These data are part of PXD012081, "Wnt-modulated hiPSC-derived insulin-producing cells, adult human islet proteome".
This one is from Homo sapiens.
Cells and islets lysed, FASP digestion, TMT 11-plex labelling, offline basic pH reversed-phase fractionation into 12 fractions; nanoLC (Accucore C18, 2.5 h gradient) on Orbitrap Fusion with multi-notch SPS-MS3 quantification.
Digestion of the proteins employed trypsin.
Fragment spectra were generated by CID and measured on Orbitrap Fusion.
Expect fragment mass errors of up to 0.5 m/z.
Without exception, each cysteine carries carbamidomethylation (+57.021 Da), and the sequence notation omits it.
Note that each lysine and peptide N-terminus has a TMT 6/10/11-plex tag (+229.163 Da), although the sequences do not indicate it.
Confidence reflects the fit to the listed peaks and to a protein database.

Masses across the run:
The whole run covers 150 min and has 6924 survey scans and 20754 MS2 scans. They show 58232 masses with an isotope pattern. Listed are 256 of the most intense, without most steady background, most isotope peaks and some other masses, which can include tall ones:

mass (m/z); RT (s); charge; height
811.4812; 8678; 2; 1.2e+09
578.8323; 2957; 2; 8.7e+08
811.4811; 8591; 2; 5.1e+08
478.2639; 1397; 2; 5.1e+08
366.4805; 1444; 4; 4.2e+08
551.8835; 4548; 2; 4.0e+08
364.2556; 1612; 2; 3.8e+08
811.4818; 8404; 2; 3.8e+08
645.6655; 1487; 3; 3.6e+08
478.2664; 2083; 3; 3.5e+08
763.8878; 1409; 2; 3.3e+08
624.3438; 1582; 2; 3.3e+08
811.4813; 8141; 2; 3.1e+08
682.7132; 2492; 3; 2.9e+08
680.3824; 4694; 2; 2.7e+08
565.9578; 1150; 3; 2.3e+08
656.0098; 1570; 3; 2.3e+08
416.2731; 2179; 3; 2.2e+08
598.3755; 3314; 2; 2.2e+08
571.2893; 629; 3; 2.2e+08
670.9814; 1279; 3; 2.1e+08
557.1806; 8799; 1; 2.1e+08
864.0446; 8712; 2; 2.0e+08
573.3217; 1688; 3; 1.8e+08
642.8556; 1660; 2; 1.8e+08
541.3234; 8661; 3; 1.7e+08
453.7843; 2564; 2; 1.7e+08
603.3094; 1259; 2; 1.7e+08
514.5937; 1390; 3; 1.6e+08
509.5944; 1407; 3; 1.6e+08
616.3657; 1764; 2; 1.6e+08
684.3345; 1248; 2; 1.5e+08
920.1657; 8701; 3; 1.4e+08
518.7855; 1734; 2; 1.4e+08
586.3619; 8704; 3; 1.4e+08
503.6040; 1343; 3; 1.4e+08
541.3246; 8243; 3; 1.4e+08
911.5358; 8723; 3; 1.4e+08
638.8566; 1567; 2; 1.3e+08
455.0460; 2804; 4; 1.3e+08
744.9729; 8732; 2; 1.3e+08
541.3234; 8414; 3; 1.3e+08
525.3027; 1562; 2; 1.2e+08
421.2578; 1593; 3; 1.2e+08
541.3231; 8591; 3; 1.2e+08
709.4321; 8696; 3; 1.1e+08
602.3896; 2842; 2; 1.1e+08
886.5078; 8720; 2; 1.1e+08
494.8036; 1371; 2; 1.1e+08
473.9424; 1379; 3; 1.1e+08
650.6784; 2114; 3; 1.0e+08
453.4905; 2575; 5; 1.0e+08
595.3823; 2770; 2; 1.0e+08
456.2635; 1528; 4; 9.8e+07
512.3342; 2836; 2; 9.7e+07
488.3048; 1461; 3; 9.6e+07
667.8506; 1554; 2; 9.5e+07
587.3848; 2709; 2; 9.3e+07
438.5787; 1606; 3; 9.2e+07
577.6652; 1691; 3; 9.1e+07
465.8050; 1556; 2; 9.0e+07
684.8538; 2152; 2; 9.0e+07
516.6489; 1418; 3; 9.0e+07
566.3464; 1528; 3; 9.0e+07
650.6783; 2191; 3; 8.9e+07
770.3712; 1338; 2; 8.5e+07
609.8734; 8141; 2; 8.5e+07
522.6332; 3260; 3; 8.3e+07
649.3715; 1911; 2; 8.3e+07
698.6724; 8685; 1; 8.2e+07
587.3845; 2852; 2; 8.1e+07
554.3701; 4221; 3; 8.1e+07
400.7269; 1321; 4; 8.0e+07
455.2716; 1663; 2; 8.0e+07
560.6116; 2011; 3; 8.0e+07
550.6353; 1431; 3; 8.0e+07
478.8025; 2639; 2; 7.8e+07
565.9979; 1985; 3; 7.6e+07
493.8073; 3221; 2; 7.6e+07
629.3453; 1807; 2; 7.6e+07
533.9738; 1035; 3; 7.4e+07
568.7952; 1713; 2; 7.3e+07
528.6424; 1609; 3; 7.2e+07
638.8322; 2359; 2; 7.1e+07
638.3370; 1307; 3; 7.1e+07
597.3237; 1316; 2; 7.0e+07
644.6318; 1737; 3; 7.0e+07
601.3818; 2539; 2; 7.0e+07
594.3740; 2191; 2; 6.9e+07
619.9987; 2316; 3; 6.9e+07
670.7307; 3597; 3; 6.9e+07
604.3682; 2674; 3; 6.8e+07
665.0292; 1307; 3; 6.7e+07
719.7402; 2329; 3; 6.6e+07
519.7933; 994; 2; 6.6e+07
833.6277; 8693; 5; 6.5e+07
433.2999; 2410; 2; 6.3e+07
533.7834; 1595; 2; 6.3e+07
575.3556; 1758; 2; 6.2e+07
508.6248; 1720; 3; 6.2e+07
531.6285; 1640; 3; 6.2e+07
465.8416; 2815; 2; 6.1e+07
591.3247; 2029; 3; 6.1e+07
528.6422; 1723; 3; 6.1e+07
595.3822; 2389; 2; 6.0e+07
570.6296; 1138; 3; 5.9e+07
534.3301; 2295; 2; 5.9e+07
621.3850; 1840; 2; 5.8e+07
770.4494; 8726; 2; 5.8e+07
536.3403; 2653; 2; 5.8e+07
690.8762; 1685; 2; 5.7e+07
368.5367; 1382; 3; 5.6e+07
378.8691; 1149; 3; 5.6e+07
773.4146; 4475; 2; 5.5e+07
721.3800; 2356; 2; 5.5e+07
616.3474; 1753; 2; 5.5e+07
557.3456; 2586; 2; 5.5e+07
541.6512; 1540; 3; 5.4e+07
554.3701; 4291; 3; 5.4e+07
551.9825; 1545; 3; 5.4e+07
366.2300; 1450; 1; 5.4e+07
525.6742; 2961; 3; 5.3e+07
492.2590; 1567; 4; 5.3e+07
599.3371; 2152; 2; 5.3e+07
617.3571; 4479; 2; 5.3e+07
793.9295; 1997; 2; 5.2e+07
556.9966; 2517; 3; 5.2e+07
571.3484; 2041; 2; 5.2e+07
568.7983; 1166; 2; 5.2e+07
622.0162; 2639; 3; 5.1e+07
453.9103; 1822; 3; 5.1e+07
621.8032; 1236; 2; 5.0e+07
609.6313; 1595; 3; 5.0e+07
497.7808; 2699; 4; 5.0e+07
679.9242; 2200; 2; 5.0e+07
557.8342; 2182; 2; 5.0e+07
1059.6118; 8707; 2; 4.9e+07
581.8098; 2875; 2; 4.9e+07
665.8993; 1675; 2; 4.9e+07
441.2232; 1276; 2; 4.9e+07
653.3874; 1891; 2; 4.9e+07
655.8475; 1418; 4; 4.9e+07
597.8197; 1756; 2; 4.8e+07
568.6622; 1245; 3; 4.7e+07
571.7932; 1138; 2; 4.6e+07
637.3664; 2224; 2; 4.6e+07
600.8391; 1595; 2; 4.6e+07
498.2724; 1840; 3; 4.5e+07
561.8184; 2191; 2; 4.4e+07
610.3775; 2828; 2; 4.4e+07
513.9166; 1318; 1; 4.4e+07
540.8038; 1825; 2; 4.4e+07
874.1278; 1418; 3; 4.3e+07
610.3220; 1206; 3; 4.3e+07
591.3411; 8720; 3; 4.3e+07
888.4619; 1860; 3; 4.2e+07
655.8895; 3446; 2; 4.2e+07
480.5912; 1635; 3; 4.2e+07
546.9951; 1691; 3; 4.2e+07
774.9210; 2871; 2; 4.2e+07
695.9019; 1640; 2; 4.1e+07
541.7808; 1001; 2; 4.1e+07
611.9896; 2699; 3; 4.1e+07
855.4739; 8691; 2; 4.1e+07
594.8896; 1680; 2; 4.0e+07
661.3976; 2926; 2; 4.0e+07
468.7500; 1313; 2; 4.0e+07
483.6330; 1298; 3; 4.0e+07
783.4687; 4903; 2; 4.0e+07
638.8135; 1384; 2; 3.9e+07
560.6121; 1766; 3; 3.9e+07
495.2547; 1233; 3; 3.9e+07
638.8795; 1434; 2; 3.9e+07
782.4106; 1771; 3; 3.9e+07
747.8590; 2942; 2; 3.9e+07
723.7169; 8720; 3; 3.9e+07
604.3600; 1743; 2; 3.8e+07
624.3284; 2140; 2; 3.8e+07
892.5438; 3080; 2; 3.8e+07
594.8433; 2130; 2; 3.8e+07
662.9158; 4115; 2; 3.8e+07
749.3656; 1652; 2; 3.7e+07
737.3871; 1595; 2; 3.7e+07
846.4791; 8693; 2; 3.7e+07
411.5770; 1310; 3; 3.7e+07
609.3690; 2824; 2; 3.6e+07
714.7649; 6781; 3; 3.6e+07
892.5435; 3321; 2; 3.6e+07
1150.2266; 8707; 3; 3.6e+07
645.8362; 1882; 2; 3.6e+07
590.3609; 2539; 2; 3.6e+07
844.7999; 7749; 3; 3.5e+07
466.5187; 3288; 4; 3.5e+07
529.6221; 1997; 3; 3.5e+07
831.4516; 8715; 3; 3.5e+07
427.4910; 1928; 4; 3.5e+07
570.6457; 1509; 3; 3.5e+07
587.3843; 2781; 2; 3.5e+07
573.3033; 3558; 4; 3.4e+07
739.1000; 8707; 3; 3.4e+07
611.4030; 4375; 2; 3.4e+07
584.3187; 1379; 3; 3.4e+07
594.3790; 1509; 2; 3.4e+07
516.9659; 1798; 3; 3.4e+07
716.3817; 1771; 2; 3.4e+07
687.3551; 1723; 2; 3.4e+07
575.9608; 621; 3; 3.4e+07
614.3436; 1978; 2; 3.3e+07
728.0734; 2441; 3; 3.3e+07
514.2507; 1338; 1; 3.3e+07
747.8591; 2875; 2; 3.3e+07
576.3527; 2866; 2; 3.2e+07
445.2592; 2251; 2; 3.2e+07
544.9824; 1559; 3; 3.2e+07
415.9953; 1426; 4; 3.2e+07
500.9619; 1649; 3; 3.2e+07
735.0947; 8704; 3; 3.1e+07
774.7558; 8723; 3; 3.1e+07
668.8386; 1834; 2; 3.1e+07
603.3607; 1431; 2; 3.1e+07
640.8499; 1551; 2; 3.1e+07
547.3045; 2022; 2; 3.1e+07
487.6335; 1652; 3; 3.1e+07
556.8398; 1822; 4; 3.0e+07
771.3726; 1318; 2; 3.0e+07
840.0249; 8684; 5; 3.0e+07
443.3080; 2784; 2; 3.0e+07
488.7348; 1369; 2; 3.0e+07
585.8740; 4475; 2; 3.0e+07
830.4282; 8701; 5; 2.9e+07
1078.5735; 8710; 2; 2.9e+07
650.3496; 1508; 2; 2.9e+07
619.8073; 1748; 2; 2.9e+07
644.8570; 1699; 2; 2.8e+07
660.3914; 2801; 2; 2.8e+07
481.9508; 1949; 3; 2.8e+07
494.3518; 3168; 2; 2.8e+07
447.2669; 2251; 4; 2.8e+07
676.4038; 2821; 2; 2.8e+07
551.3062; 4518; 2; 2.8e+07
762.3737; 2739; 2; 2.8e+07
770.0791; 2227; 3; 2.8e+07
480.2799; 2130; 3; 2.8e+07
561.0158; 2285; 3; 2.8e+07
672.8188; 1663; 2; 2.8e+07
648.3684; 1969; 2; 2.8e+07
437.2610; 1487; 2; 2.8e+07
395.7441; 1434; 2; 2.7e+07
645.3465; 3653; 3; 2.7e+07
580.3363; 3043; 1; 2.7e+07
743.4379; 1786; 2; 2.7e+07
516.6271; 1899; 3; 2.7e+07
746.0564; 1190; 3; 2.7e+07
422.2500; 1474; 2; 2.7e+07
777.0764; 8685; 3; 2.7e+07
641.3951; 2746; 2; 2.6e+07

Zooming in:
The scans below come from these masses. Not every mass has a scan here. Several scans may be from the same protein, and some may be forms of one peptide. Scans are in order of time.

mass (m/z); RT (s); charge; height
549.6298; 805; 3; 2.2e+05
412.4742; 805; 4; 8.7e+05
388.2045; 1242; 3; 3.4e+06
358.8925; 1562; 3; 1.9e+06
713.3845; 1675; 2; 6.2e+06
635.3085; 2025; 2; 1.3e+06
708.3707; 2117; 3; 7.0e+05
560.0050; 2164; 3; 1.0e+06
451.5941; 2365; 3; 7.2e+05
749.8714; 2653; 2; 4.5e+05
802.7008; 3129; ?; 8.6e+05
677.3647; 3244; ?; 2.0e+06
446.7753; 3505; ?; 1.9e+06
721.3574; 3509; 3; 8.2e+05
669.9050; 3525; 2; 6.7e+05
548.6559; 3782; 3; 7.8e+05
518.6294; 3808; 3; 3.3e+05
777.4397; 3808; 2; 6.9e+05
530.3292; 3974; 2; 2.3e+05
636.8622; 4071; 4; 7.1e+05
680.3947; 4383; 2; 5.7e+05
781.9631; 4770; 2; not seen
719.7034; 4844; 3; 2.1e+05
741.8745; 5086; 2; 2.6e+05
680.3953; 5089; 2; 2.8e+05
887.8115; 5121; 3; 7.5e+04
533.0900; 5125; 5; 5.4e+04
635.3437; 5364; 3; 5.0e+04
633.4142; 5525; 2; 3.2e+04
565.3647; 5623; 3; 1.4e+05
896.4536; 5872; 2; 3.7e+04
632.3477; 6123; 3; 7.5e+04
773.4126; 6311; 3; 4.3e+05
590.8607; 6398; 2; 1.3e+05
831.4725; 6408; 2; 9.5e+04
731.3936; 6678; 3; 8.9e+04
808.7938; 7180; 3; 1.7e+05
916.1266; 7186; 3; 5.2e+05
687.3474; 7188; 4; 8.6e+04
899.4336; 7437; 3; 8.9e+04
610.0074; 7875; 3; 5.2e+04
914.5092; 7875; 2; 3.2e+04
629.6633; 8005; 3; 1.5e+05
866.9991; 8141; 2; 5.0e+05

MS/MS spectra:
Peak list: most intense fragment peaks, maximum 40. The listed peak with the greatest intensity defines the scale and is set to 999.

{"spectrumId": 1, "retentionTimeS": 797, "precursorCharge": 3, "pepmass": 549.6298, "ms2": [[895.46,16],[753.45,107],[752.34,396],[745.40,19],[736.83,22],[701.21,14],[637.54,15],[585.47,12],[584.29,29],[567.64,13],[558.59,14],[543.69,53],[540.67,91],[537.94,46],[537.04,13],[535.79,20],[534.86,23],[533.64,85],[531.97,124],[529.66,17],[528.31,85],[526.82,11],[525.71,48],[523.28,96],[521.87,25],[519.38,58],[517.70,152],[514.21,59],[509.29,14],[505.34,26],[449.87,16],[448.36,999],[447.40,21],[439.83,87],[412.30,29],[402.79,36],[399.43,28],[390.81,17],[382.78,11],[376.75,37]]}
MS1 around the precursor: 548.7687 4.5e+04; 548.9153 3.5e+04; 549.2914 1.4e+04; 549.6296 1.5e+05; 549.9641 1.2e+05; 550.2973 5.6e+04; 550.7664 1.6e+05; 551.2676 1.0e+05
Leading candidate: RPCHDPAPLQAR
How sure: secure
Runners-up: none
Ions assigned:
376.75 → y7^2
448.36 → b5^2
523.28 → b7-H2O^2
531.97 → b7^2
543.69 → p-H2O^3
584.29 → y5
585.47 → y5 iso1
736.83 → b11^2
752.34 → y7
753.45 → y7 iso1

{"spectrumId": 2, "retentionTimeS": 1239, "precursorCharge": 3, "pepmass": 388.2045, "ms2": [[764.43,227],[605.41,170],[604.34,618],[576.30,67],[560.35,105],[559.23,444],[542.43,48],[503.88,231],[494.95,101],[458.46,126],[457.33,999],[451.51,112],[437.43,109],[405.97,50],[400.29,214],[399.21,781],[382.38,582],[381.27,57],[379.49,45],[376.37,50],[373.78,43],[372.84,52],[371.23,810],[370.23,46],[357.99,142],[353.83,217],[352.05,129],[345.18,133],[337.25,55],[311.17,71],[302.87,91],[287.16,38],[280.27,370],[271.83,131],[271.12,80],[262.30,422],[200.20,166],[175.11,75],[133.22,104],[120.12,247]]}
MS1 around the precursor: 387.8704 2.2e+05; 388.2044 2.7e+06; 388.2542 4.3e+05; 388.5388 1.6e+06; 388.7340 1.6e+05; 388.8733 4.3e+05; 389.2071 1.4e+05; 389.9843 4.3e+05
Leading candidate: GLGFCHSR
How sure: secure
Runners-up: none
Ions assigned:
120.12 → imm. F
175.11 → y1
200.20 → y3^2
262.30 → y2
271.12 → y4-H2O^2
280.27 → y4^2
287.16 → b1
302.87 → b4^2
353.83 → y5^2
381.27 → y3-H2O
399.21 → y3
451.51 → b6^2
457.33 → b3
458.46 → b3 iso1
494.95 → b7^2
559.23 → y4
560.35 → y4 iso1
604.34 → b4
605.41 → b4 iso1
764.43 → b5

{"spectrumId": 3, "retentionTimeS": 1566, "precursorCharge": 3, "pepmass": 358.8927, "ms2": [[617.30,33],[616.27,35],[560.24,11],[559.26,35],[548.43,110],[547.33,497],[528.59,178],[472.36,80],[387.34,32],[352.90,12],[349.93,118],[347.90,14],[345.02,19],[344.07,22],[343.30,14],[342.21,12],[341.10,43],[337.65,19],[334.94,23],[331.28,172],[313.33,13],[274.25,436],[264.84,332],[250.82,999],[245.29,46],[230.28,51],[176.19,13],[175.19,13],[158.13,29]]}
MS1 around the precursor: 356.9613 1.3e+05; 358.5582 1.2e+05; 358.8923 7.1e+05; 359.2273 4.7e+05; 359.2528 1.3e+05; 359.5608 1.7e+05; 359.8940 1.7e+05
Leading candidate: not identified

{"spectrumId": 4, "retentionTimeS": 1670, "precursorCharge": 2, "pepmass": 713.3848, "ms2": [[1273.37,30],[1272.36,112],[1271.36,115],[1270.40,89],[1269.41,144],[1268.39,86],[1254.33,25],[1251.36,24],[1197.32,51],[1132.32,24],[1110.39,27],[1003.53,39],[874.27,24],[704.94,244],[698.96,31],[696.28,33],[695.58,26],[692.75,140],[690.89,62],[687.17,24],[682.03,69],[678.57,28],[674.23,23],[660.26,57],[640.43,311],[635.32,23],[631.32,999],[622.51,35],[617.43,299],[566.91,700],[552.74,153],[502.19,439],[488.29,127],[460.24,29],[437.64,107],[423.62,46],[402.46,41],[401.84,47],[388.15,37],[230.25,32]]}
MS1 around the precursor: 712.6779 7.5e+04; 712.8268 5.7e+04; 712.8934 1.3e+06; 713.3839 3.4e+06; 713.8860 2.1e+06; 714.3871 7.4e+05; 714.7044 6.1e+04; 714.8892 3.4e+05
Leading candidate: no reliable match

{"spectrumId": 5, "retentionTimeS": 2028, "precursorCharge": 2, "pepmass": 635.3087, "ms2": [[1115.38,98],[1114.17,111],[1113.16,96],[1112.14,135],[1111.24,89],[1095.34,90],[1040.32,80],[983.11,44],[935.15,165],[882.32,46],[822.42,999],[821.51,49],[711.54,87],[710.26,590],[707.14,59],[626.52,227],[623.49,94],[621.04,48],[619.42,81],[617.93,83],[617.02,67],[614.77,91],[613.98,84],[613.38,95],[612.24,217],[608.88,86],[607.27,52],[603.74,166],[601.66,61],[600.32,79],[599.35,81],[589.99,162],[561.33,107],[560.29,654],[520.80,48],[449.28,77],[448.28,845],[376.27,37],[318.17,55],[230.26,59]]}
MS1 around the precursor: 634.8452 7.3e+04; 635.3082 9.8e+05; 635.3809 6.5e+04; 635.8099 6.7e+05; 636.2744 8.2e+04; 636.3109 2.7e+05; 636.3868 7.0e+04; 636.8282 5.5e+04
Leading candidate: GTGDFDLCR
How sure: secure
Runners-up: none
Ions assigned:
318.17 → y2-NH3
448.28 → y3
449.28 → y3 iso1
560.29 → b4
561.33 → b4 iso1
626.52 → p-H2O^2
707.14 → b5
710.26 → y5
822.42 → b6
882.32 → y7
1095.34 → b8

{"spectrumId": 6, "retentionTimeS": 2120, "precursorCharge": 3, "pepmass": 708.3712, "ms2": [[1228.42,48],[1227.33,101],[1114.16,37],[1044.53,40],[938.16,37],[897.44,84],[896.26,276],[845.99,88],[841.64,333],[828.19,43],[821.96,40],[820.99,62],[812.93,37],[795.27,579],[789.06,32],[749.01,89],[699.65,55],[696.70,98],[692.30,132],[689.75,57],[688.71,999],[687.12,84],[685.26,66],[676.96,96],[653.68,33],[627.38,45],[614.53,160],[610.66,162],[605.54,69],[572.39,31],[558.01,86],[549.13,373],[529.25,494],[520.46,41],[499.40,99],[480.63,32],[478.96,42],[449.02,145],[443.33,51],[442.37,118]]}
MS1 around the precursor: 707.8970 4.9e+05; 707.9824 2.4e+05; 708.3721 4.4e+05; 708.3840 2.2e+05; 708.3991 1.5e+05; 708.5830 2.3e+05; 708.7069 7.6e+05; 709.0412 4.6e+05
Leading candidate: GVQGEQGATGLP(ox)GVQGPP(ox)GR
How sure: outside chance
Runners-up: none
Ions assigned:
442.37 → y4
449.02 → y9^2
499.40 → y5
529.25 → b9^2
549.13 → b10-H2O^2
558.01 → b10^2
605.54 → b11-H2O^2
614.53 → b11^2
627.38 → y6
699.65 → b13^2
749.01 → b14^2
812.93 → b15^2
841.64 → b16^2
896.26 → y9
897.44 → y9 iso1

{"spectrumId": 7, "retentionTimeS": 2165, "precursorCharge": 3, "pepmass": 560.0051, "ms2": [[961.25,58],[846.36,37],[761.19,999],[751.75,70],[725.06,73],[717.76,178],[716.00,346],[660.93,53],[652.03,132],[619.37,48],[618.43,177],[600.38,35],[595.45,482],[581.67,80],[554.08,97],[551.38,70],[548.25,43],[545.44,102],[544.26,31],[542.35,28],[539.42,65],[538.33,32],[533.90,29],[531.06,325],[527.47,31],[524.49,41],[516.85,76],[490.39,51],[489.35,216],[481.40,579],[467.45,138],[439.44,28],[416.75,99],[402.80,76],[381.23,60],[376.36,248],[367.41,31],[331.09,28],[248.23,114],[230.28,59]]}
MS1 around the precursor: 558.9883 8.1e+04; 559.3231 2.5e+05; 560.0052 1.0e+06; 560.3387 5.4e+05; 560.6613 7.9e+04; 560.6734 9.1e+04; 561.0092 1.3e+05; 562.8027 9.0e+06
Leading candidate: TKGSENNLK
How sure: probable
Runners-up: none
Ions assigned:
331.09 → b1
376.36 → y1
416.75 → b4^2
467.45 → y6^2
481.40 → b5^2
489.35 → y2
490.39 → y2 iso1
538.33 → b6^2
554.08 → p-H2O^3
595.45 → b7^2
652.03 → b8^2
717.76 → y4 or a3
846.36 → y5

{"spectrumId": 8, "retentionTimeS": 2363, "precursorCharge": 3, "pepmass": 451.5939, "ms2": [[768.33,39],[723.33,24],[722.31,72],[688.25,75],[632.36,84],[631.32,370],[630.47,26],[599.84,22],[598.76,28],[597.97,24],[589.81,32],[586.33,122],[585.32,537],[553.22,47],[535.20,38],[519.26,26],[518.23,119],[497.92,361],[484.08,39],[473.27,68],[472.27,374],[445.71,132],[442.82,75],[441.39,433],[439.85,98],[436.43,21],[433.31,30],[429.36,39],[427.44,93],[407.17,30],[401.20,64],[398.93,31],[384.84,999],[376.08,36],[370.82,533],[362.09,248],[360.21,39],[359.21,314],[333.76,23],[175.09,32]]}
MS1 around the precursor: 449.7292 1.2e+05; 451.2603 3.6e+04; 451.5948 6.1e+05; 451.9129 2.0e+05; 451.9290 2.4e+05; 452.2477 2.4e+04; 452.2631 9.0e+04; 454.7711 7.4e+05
Leading candidate: CQLHLLPSR
How sure: secure
Runners-up: none
Ions assigned:
175.09 → y1
359.21 → y3
360.21 → y3 iso1
362.09 → a1 or y6^2
384.84 → b4^2
441.39 → b5^2
445.71 → p-H2O^3
472.27 → y4
497.92 → b6^2
518.23 → b2
519.26 → b2 iso1
585.32 → y5
586.33 → y5 iso1
589.81 → b8^2
631.32 → b3
632.36 → b3 iso1
722.31 → y6
723.33 → y6 iso1
768.33 → b4

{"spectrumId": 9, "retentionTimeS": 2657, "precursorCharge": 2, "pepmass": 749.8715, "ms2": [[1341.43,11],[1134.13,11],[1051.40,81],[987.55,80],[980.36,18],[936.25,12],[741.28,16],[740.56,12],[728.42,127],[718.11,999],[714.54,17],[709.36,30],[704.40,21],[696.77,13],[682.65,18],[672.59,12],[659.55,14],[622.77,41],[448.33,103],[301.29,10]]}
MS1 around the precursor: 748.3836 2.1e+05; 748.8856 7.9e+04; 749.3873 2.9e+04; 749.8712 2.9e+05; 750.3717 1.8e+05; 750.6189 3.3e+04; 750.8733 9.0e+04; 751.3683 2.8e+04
Leading candidate: AAM(ox)GNFVDLCR
How sure: probable
Runners-up: none
Ions assigned:
448.33 → y3
1051.40 → b8

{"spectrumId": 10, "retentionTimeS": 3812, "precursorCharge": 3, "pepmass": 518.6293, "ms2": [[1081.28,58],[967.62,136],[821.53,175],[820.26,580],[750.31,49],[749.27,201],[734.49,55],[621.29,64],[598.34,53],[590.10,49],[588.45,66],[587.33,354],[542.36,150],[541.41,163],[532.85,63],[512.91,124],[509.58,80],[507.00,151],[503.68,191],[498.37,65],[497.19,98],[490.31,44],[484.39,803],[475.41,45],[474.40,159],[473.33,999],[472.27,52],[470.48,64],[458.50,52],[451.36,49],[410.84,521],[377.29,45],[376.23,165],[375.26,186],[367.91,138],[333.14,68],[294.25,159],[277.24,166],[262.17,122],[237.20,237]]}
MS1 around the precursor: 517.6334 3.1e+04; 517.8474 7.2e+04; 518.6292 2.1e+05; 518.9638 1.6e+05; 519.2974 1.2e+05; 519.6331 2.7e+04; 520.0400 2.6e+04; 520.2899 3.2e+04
Leading candidate: EVYQAFNPK
How sure: secure
Runners-up: none
Ions assigned:
237.20 → y2^2
294.25 → y3^2
367.91 → y4^2
375.26 → b4^2
410.84 → b5^2
473.33 → y2
474.40 → y2 iso1
484.39 → b6^2
512.91 → p-H2O^3
541.41 → b7^2
587.33 → y3
588.45 → y3 iso1
598.34 → y8^2
621.29 → b3
734.49 → y4
749.27 → b4
750.31 → b4 iso1
820.26 → b5
967.62 → b6

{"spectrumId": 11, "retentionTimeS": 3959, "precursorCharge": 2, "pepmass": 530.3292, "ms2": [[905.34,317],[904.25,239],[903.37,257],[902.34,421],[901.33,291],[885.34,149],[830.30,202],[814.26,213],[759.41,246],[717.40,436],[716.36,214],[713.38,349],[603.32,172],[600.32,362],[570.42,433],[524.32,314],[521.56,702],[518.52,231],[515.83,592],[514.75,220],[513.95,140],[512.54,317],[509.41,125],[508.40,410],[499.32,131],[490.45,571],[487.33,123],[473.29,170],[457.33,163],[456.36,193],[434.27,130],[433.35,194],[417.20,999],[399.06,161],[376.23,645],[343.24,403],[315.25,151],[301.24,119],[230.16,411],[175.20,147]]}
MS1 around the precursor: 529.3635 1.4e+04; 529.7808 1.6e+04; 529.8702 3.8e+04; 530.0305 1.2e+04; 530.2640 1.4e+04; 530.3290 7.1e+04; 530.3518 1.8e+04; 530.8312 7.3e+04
Leading candidate: none found

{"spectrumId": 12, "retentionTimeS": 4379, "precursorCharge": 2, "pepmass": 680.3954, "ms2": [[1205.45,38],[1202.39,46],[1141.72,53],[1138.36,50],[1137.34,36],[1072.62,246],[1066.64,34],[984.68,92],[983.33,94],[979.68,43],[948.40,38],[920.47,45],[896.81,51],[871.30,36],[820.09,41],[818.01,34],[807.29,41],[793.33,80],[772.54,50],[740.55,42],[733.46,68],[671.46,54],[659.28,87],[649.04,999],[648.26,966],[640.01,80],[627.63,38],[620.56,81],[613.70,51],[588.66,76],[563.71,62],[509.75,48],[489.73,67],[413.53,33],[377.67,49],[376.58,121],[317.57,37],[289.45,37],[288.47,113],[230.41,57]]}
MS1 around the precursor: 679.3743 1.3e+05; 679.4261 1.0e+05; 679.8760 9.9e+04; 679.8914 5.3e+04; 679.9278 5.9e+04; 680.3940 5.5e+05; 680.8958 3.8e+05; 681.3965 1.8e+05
Leading candidate: SM(ox)YLMIK
How sure: probable
Runners-up: none
Ions assigned:
317.57 → b1
376.58 → y1
489.73 → y2
620.56 → y3
627.63 → b3
740.55 → b4
896.81 → y5
984.68 → b6

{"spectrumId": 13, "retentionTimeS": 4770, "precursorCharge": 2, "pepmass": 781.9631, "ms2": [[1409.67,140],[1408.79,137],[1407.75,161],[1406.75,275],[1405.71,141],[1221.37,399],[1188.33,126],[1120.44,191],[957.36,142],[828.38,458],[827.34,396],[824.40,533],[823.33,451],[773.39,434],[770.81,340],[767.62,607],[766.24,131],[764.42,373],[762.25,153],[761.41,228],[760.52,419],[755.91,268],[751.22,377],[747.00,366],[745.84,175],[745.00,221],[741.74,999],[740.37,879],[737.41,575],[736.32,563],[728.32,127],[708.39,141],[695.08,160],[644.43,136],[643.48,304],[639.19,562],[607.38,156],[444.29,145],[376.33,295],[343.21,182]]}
Leading candidate: ITYESPPGLK
How sure: secure
Runners-up: none
Ions assigned:
343.21 → b1
376.33 → y1
444.29 → b2
607.38 → b3
643.48 → y4
644.43 → y4 iso1
708.39 → a4
736.32 → b4
740.37 → y5
823.33 → b5
827.34 → y6

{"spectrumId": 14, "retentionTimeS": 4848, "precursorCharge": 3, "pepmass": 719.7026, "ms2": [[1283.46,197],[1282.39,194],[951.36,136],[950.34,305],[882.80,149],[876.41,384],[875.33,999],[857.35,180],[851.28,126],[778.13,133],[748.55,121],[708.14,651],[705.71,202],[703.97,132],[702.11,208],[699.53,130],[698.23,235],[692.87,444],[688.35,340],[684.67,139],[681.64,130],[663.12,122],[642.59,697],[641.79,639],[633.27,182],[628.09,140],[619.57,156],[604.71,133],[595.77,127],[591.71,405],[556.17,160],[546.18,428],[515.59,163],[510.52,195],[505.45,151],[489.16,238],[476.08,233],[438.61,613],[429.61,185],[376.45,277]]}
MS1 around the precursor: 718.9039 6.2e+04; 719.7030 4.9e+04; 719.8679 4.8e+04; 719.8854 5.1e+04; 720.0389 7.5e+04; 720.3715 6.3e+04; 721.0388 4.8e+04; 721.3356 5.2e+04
Leading candidate: M(ox)LPTYVCATPDGTEK
How sure: secure
Runners-up: none
Ions assigned:
438.61 → y6^2
489.16 → y7^2
556.17 → b7^2
591.71 → b8^2
604.71 → y9^2
641.79 → b9^2
663.12 → y4
688.35 → b4
778.13 → y5
851.28 → b5
857.35 → y6-H2O
875.33 → y6
876.41 → y6 iso1
950.34 → b6
951.36 → b6 iso1
1282.39 → b9

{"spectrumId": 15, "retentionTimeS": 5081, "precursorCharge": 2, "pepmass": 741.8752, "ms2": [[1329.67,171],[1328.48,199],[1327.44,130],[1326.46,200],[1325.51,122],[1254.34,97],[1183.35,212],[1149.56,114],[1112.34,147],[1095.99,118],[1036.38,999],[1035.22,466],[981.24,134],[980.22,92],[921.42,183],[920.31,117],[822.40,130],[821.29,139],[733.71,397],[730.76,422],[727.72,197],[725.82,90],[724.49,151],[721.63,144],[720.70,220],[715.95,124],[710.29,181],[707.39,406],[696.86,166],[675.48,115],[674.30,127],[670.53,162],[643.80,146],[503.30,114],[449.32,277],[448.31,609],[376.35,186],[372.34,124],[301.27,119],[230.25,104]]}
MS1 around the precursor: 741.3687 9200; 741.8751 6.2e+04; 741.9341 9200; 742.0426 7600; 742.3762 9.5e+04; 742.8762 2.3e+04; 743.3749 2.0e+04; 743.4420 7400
Leading candidate: AAMGNFVDLCR
How sure: secure
Runners-up: none
Ions assigned:
301.27 → b1
372.34 → b2
448.31 → y3
503.30 → b3
674.30 → b5
733.71 → p-NH3^2
821.29 → b6
920.31 → b7
980.22 → y8
1035.22 → b8

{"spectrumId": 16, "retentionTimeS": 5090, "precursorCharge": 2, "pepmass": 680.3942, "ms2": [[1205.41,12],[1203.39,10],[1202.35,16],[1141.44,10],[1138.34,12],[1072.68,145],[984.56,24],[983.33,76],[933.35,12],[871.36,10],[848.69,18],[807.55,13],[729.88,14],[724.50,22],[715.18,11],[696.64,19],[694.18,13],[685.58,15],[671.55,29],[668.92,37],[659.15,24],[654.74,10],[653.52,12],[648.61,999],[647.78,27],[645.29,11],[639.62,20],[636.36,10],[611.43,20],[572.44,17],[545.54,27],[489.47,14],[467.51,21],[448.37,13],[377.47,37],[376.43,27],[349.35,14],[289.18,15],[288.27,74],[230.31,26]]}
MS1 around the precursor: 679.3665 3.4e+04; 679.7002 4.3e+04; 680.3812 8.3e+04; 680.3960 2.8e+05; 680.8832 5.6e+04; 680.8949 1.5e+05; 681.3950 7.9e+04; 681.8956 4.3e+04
Leading candidate: SMYLM(ox)IK
How sure: probable
Runners-up: none
Ions assigned:
376.43 → y1
611.43 → b3
671.55 → p-H2O^2
724.50 → b4

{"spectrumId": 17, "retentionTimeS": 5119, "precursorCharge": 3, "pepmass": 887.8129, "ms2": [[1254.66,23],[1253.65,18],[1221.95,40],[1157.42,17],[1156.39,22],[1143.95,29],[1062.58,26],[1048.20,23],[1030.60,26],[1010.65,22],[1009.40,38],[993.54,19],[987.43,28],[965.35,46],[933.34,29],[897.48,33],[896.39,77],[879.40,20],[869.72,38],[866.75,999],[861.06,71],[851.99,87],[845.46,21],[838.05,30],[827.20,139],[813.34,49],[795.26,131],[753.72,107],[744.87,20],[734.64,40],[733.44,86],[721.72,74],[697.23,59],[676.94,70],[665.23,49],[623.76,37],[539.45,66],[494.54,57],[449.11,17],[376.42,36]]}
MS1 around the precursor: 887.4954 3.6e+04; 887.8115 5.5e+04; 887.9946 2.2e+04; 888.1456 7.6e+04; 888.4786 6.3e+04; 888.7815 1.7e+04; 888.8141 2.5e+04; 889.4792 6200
Leading candidate: TKPSDEEM(ox)LFIYGHYK
How sure: secure
Runners-up: none
Ions assigned:
376.42 → y1
494.54 → b5^2
539.45 → y2
733.44 → y4
734.64 → y4 iso1
753.72 → b9^2
827.20 → b10^2
838.05 → y11^2
896.39 → y5
897.48 → y5 iso1
965.35 → b12^2
1009.40 → y6

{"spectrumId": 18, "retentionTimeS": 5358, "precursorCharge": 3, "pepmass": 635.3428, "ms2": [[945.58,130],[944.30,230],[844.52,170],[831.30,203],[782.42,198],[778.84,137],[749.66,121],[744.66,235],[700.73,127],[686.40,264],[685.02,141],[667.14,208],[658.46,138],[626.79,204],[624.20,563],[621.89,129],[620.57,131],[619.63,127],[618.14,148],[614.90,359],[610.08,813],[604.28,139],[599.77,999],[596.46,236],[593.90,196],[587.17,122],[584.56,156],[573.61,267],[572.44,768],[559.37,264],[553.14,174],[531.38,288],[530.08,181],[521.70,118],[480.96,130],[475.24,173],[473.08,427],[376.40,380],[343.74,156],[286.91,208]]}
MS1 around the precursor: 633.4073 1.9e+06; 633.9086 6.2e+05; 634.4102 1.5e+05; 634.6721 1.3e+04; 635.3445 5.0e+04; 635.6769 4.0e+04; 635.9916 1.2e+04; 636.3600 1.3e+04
Leading candidate: VDCLNINCNPVK
How sure: secure
Runners-up: none
Ions assigned:
286.91 → y3^2
343.74 → y4^2
376.40 → y1
473.08 → b6^2
475.24 → y2
480.96 → y6^2
530.08 → b7^2
572.44 → y3
573.61 → y3 iso1
604.28 → b3
610.08 → b8^2
667.14 → b9^2
686.40 → y4
831.30 → b5
944.30 → b6

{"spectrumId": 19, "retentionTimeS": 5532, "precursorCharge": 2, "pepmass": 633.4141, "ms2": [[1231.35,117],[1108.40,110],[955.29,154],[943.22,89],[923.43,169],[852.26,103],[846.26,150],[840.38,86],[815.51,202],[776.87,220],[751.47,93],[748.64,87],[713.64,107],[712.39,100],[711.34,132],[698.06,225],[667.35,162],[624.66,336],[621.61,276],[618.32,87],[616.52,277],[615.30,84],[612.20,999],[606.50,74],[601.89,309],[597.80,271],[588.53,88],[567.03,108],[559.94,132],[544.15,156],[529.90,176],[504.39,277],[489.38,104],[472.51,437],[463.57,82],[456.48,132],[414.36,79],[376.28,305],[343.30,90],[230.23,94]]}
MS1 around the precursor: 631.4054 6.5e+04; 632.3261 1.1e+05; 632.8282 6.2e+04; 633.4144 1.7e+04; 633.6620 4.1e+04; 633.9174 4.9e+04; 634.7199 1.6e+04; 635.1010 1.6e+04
Leading candidate: LATYVLK
How sure: secure
Runners-up: none
Ions assigned:
343.30 → b1
376.28 → y1
414.36 → b2
489.38 → y2
588.53 → y3
624.66 → p-H2O^2
751.47 → y4
923.43 → y6

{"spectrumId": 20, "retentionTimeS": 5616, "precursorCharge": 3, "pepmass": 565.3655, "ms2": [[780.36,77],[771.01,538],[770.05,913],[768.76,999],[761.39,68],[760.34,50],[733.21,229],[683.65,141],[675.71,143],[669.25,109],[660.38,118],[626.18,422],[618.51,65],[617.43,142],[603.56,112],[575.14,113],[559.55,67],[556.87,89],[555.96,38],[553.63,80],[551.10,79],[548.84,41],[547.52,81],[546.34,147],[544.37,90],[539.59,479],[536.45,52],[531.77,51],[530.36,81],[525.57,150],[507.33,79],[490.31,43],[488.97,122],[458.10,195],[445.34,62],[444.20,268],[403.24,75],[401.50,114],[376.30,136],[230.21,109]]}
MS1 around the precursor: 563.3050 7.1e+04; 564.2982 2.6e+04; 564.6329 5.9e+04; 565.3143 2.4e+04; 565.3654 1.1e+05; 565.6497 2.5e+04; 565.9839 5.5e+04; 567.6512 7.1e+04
Leading candidate: VDKLYAGLK
How sure: secure
Runners-up: none
Ions assigned:
376.30 → y1
401.50 → b3^2
444.20 → b2
445.34 → b2 iso1
458.10 → b4^2
530.36 → b5-H2O^2
539.59 → b5^2
546.34 → y3
575.14 → b6^2
603.56 → b7^2
617.43 → y4
618.51 → y4 iso1
626.18 → y7^2
660.38 → b8^2
683.65 → y8^2
780.36 → y5

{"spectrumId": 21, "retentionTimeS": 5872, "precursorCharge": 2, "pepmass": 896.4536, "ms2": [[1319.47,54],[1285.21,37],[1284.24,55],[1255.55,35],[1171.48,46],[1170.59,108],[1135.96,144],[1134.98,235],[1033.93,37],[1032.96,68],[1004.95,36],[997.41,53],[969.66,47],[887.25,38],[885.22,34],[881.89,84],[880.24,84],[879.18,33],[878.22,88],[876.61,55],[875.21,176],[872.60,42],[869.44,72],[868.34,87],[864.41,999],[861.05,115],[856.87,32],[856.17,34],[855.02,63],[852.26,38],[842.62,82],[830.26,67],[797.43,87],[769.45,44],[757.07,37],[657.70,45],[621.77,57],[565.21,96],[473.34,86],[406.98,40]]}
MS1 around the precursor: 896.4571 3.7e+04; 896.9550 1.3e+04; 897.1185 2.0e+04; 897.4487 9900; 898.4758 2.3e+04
Leading candidate: AYSFAM(ox)GCWPK
How sure: probable
Runners-up: none
Ions assigned:
473.34 → y2
769.45 → b5
876.61 → y5
1319.47 → b9

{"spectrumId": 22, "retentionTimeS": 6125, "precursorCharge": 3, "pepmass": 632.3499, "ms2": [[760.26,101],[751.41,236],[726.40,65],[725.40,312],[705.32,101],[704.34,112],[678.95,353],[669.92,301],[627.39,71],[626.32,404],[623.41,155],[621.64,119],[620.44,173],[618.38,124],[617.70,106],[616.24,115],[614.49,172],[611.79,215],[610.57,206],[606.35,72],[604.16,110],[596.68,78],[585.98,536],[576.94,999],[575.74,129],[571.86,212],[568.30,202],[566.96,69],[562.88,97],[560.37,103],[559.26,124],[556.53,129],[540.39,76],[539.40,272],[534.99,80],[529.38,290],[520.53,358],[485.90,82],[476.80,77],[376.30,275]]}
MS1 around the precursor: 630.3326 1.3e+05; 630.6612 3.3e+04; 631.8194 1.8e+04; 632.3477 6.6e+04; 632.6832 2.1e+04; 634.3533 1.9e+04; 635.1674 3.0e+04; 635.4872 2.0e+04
Leading candidate: WHWSSGSLVSYK
How sure: probable
Runners-up: none
Ions assigned:
376.30 → y1
476.80 → b6-H2O^2
485.90 → b6^2
520.53 → b7-H2O^2
529.38 → b7^2
539.40 → y2
540.39 → y2 iso1
576.94 → b8-H2O^2
585.98 → b8^2
626.32 → y3
627.39 → y3 iso1
669.92 → b10-H2O^2
678.95 → b10^2
725.40 → y4
726.40 → y4 iso1

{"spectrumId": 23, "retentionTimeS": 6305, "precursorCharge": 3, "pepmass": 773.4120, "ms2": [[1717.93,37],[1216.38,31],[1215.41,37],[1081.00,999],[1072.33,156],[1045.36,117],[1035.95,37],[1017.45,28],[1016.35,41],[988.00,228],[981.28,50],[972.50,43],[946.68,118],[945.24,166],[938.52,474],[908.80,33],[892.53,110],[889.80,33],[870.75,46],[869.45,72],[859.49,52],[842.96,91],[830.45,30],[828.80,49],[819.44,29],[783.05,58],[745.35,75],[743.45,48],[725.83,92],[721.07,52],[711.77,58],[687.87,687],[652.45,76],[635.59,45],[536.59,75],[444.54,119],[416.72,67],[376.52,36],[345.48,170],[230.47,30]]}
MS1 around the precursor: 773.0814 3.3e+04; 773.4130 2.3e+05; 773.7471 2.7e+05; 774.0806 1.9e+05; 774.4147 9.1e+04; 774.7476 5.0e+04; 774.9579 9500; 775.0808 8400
Leading candidate: DVPCEDKFSFVCK
How sure: secure
Runners-up: none
Ions assigned:
345.48 → b1
376.52 → y1
444.54 → b2
536.59 → y2
635.59 → y3
687.87 → y7^2
725.83 → b8^2
745.35 → y8^2
830.45 → b5
889.80 → y10^2
988.00 → y12^2

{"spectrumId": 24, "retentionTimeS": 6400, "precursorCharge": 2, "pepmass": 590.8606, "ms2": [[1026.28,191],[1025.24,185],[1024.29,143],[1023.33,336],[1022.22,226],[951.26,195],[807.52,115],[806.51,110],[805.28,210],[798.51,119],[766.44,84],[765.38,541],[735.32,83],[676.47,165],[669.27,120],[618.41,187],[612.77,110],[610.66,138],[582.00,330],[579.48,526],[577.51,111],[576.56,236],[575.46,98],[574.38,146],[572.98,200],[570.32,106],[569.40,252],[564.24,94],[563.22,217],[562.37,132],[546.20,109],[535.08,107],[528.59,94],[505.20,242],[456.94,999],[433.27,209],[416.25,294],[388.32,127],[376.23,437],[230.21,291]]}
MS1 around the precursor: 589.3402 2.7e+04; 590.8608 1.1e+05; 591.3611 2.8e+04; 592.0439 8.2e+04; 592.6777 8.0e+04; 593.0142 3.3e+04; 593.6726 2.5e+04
Leading candidate: unidentified

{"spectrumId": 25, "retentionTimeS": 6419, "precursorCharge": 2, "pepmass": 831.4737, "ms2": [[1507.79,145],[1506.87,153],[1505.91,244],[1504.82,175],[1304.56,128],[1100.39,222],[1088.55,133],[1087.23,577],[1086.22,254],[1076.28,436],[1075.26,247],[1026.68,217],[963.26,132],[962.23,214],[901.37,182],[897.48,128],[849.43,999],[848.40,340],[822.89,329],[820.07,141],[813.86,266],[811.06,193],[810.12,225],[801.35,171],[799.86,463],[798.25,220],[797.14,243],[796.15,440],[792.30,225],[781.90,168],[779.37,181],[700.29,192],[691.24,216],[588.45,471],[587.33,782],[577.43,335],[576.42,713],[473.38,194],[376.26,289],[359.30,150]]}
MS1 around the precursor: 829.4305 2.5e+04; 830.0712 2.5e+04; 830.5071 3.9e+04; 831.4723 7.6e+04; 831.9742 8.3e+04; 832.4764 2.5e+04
Leading candidate: ELDLEAADSLK
How sure: secure
Runners-up: none
Ions assigned:
359.30 → b1
376.26 → y1
576.42 → y3
577.43 → y3 iso1
587.33 → b3
691.24 → y4
700.29 → b4
801.35 → a5
962.23 → y7
963.26 → y7 iso1
1075.26 → y8
1086.22 → b8

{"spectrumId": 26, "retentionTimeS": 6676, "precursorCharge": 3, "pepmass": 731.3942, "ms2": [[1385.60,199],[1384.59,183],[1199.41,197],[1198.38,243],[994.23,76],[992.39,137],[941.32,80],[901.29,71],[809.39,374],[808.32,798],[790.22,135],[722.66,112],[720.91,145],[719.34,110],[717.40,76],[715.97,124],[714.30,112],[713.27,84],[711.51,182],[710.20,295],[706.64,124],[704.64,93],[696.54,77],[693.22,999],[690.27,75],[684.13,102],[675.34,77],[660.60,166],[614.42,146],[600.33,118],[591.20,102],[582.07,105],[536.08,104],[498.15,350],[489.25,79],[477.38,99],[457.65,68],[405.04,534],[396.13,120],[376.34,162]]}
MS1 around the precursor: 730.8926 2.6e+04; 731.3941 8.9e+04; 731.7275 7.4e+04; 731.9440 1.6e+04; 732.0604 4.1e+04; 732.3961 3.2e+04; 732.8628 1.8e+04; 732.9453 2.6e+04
Leading candidate: LLGTPTEEQWPSM(ox)TK
How sure: secure
Runners-up: none
Ions assigned:
376.34 → y1
405.04 → y5^2
477.38 → y2
498.15 → y6^2
536.08 → b8^2
600.33 → b9^2
614.42 → b4
684.13 → b10-H2O^2
693.22 → b10^2
711.51 → b5 or y4
790.22 → y11^2
808.32 → y5
809.39 → y5 iso1
941.32 → b7
1384.59 → b10
1385.60 → b10 iso1

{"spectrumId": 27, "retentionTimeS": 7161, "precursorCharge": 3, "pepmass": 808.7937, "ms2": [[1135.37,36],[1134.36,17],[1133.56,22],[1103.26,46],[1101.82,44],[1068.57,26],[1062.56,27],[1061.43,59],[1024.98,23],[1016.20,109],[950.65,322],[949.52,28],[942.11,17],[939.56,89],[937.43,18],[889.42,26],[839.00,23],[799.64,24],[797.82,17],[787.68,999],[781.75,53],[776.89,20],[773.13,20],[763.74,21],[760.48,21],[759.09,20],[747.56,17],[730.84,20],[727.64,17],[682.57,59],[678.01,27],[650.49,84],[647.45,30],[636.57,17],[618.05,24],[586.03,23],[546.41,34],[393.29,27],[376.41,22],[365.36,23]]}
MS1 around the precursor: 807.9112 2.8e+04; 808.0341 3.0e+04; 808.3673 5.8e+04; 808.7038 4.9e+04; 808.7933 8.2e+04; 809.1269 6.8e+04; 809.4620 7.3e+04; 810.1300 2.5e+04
Leading candidate: M(ox)LEEKEEPGFLTGLK
How sure: secure
Runners-up: none
Ions assigned:
376.41 → y1
546.41 → y3
618.05 → b6^2
647.45 → y4
682.57 → b7^2
760.48 → y5
839.00 → y11^2
939.56 → b12^2
1016.20 → b14-H2O^2 or y14-NH3^2

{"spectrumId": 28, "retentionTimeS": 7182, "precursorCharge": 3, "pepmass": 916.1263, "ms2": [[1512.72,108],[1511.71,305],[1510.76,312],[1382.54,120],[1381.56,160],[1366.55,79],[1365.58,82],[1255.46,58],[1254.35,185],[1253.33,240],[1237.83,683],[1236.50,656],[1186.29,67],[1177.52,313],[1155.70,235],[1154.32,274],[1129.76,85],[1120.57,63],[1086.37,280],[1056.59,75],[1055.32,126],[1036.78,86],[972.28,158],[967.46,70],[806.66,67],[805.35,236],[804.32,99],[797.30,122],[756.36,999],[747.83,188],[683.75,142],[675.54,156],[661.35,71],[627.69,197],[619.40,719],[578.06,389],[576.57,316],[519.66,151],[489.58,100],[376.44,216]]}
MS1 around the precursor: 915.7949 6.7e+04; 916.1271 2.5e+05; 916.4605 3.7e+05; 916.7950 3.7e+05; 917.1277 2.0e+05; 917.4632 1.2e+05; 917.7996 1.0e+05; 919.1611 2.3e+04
Leading candidate: DGSCGVSYVVQEPGDYEVSIK
How sure: secure
Runners-up: none
Ions assigned:
376.44 → y1
576.57 → y3
578.06 → b9^2
627.69 → b10^2
675.54 → y4
683.75 → y10^2
747.83 → y11^2
797.30 → y12^2
804.32 → y5 or b13^2
805.35 → b6
967.46 → y6
972.28 → b16^2
1036.78 → b17^2
1055.32 → b8
1086.37 → b18^2
1129.76 → y18^2 or b19^2
1154.32 → b9
1186.29 → b20^2
1236.50 → y9
1253.33 → b10
1254.35 → b10 iso1
1365.58 → y10
1366.55 → y10 iso1
1381.56 → b11
1382.54 → b11 iso1
1510.76 → b12
1511.71 → b12 iso1

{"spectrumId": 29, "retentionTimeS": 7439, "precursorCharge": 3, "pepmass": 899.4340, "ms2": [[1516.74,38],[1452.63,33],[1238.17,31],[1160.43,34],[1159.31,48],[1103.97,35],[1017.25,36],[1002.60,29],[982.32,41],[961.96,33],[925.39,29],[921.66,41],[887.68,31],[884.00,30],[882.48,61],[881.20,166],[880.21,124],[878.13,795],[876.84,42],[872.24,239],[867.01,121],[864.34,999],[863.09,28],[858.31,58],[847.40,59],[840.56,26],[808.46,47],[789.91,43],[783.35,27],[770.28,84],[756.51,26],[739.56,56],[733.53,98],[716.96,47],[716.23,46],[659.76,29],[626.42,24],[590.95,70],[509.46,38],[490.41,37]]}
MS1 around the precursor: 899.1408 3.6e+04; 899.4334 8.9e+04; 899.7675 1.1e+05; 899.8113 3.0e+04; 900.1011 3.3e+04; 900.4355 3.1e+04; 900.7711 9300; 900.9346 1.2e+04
Leading candidate: LENNM(ox)PFFYDYHFNENK
How sure: probable
Runners-up: none
Ions assigned:
490.41 → y2
509.46 → y6^2
590.95 → y7^2
733.53 → y4
840.56 → b11^2
847.40 → b5
876.84 → y11^2
880.21 → y5
925.39 → y12^2
1516.74 → b10

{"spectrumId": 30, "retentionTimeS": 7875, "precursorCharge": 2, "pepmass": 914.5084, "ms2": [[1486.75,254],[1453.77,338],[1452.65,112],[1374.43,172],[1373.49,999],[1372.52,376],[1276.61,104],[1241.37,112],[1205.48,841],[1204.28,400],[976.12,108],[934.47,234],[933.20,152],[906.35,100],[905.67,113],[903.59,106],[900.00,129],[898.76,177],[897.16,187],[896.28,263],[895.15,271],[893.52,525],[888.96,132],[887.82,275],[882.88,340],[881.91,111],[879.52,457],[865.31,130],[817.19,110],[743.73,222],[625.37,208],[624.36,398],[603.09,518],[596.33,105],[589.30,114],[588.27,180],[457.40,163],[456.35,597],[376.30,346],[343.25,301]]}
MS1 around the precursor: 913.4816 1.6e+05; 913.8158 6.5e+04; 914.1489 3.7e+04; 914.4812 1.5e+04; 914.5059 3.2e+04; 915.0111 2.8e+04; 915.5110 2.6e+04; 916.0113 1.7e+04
Leading candidate: ILPAPPDCFPDK
How sure: secure
Runners-up: none
Ions assigned:
343.25 → b1
376.30 → y1
456.35 → b2
457.40 → b2 iso1
588.27 → y3
596.33 → a4
603.09 → y8^2
624.36 → b4
625.37 → b4 iso1
743.73 → y11^2
895.15 → y5
905.67 → p-H2O^2
1204.28 → y8
1372.52 → y10
1452.65 → b11

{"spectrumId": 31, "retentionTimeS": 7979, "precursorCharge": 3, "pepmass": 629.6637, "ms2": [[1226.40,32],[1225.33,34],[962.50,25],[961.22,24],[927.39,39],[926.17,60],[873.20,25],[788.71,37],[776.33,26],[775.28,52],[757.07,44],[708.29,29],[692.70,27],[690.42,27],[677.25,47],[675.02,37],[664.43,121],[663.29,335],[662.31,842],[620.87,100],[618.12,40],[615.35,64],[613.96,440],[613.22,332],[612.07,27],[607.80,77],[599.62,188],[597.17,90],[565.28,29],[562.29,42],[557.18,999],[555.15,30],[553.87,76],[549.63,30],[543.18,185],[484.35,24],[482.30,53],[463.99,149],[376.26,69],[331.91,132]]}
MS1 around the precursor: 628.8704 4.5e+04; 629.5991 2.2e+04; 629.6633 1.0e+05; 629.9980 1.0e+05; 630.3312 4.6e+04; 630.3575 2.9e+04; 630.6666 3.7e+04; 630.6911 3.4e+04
Leading candidate: HDFPAEWIPATFAR
How sure: probable
Runners-up: none
Ions assigned:
331.91 → y6^2
463.99 → b6^2 or b2-H2O
482.30 → b2
557.18 → b7^2
565.28 → y5
613.22 → b8^2
620.87 → y11-H2O^2
662.31 → y6
663.29 → y6 iso1
708.29 → b4-H2O
775.28 → y7
776.33 → y7 iso1

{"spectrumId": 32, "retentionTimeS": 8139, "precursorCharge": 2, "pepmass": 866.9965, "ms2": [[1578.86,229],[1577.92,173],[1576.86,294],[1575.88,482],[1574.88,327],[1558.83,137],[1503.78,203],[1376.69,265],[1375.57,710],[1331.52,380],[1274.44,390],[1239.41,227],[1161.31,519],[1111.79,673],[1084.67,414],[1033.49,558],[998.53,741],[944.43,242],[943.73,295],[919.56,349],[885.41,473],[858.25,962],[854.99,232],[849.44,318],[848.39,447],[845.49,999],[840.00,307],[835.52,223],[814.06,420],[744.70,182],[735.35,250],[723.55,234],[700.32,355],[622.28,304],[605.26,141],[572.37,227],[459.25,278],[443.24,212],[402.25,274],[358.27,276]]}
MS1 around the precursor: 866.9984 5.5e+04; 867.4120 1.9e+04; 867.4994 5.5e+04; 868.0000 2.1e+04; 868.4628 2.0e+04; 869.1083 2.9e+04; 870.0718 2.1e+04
Leading candidate: QTLQNALIQFATR
How sure: secure
Runners-up: none
Ions assigned:
358.27 → b1
459.25 → b2
572.37 → b3
605.26 → y5-NH3
622.28 → y5
700.32 → b4
735.35 → y6
848.39 → y7
858.25 → p-H2O^2
885.41 → b6
919.56 → y8
998.53 → b7
1033.49 → y9
1111.79 → b8
1161.31 → y10
1239.41 → b9
1274.44 → y11
1375.57 → y12
1376.69 → y12 iso1
1558.83 → b12

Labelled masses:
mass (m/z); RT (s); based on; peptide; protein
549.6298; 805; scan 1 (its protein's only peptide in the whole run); RPCHDPAPLQAR; FGFBP3 (rests on one peptide)
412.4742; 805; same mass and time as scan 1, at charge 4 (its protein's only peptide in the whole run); RPCHDPAPLQAR; FGFBP3 (rests on one peptide)
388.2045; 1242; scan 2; GLGFCHSR; CDK5
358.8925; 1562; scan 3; unknown; -
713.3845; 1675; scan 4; unknown; -
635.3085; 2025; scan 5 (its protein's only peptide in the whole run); GTGDFDLCR; ENTPD4 (rests on one peptide)
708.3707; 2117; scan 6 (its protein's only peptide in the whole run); GVQGEQGATGLP(ox)GVQGPP(ox)GR (only a guess); COL9A1, if the peptide is right (rests on one peptide)
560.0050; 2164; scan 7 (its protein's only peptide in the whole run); TKGSENNLK; CEP350 (rests on one peptide)
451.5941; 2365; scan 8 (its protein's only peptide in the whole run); CQLHLLPSR; PREB (rests on one peptide)
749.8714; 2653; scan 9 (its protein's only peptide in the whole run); AAM(ox)GNFVDLCR; TRMT2A (rests on one peptide)
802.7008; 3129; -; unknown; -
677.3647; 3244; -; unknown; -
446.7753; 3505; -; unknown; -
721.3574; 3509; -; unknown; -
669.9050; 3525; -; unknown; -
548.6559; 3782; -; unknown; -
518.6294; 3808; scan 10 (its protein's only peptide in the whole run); EVYQAFNPK; HDAC8 (rests on one peptide)
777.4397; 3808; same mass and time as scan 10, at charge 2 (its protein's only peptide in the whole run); EVYQAFNPK; HDAC8 (rests on one peptide)
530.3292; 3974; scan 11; unknown; -
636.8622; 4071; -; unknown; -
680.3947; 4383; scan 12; SM(ox)YLMIK; BDH2
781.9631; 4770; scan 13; ITYESPPGLK; DYNC2H1
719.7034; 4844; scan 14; M(ox)LPTYVCATPDGTEK; HK2
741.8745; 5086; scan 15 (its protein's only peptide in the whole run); AAMGNFVDLCR; TRMT2A (rests on one peptide)
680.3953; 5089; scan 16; SMYLM(ox)IK; BDH2
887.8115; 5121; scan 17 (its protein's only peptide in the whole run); TKPSDEEM(ox)LFIYGHYK; DBI (rests on one peptide)
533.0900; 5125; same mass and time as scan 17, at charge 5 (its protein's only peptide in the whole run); TKPSDEEM(ox)LFIYGHYK; DBI (rests on one peptide)
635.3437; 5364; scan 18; VDCLNINCNPVK; DYNC2H1
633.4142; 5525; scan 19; LATYVLK; DYNC2H1
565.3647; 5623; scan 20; VDKLYAGLK; SPTBN1 (or a close relative)
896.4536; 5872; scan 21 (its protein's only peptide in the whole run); AYSFAM(ox)GCWPK; ERI3 (rests on one peptide)
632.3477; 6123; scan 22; WHWSSGSLVSYK; REG1A (or a close relative)
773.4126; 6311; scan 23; DVPCEDKFSFVCK; REG1A
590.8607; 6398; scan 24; unknown; -
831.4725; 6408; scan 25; ELDLEAADSLK; UNC13B
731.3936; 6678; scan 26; LLGTPTEEQWPSM(ox)TK; CDK5
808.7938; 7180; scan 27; M(ox)LEEKEEPGFLTGLK; HECTD4
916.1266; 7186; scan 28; DGSCGVSYVVQEPGDYEVSIK; FLNC
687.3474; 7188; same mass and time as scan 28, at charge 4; DGSCGVSYVVQEPGDYEVSIK; FLNC
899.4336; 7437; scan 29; LENNM(ox)PFFYDYHFNENK; HECTD4
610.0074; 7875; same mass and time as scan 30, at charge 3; ILPAPPDCFPDK; FLNC
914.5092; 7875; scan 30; ILPAPPDCFPDK; FLNC
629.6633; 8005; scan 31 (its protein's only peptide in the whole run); HDFPAEWIPATFAR; MFSD5 (rests on one peptide)
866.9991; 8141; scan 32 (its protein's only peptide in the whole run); QTLQNALIQFATR; SNX13 (rests on one peptide)

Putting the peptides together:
- Scans 2 and 26: 2 peptides of Cyclin-dependent kinase 5 (CDK5, Q00535). These scans cover residues 113-120 and 218-232 of its 292 residues.
- Scans 13, 18 and 19: 3 peptides of Cytoplasmic dynein 2 heavy chain 1 (DYNC2H1, Q8NCM8). These scans cover residues 905-916, 2238-2244 and 3828-3837 of its 4307 residues.
- Scans 22 and 23: 2 peptides of Lithostathine-1-alpha (REG1A, P05451). These scans cover residues 111-122 and 151-163 of its 166 residues. 1 of the peptides could also come from a close relative.
- Scans 27 and 29: 2 peptides of Probable E3 ubiquitin-protein ligase HECTD4 (HECTD4, Q9Y4D8). These scans cover residues 612-626 and 980-996 of its 3996 residues.
- Scans 28 and 30: 2 peptides of Filamin-C (FLNC, Q14315). These scans cover residues 658-669 and 2366-2386 of its 2725 residues.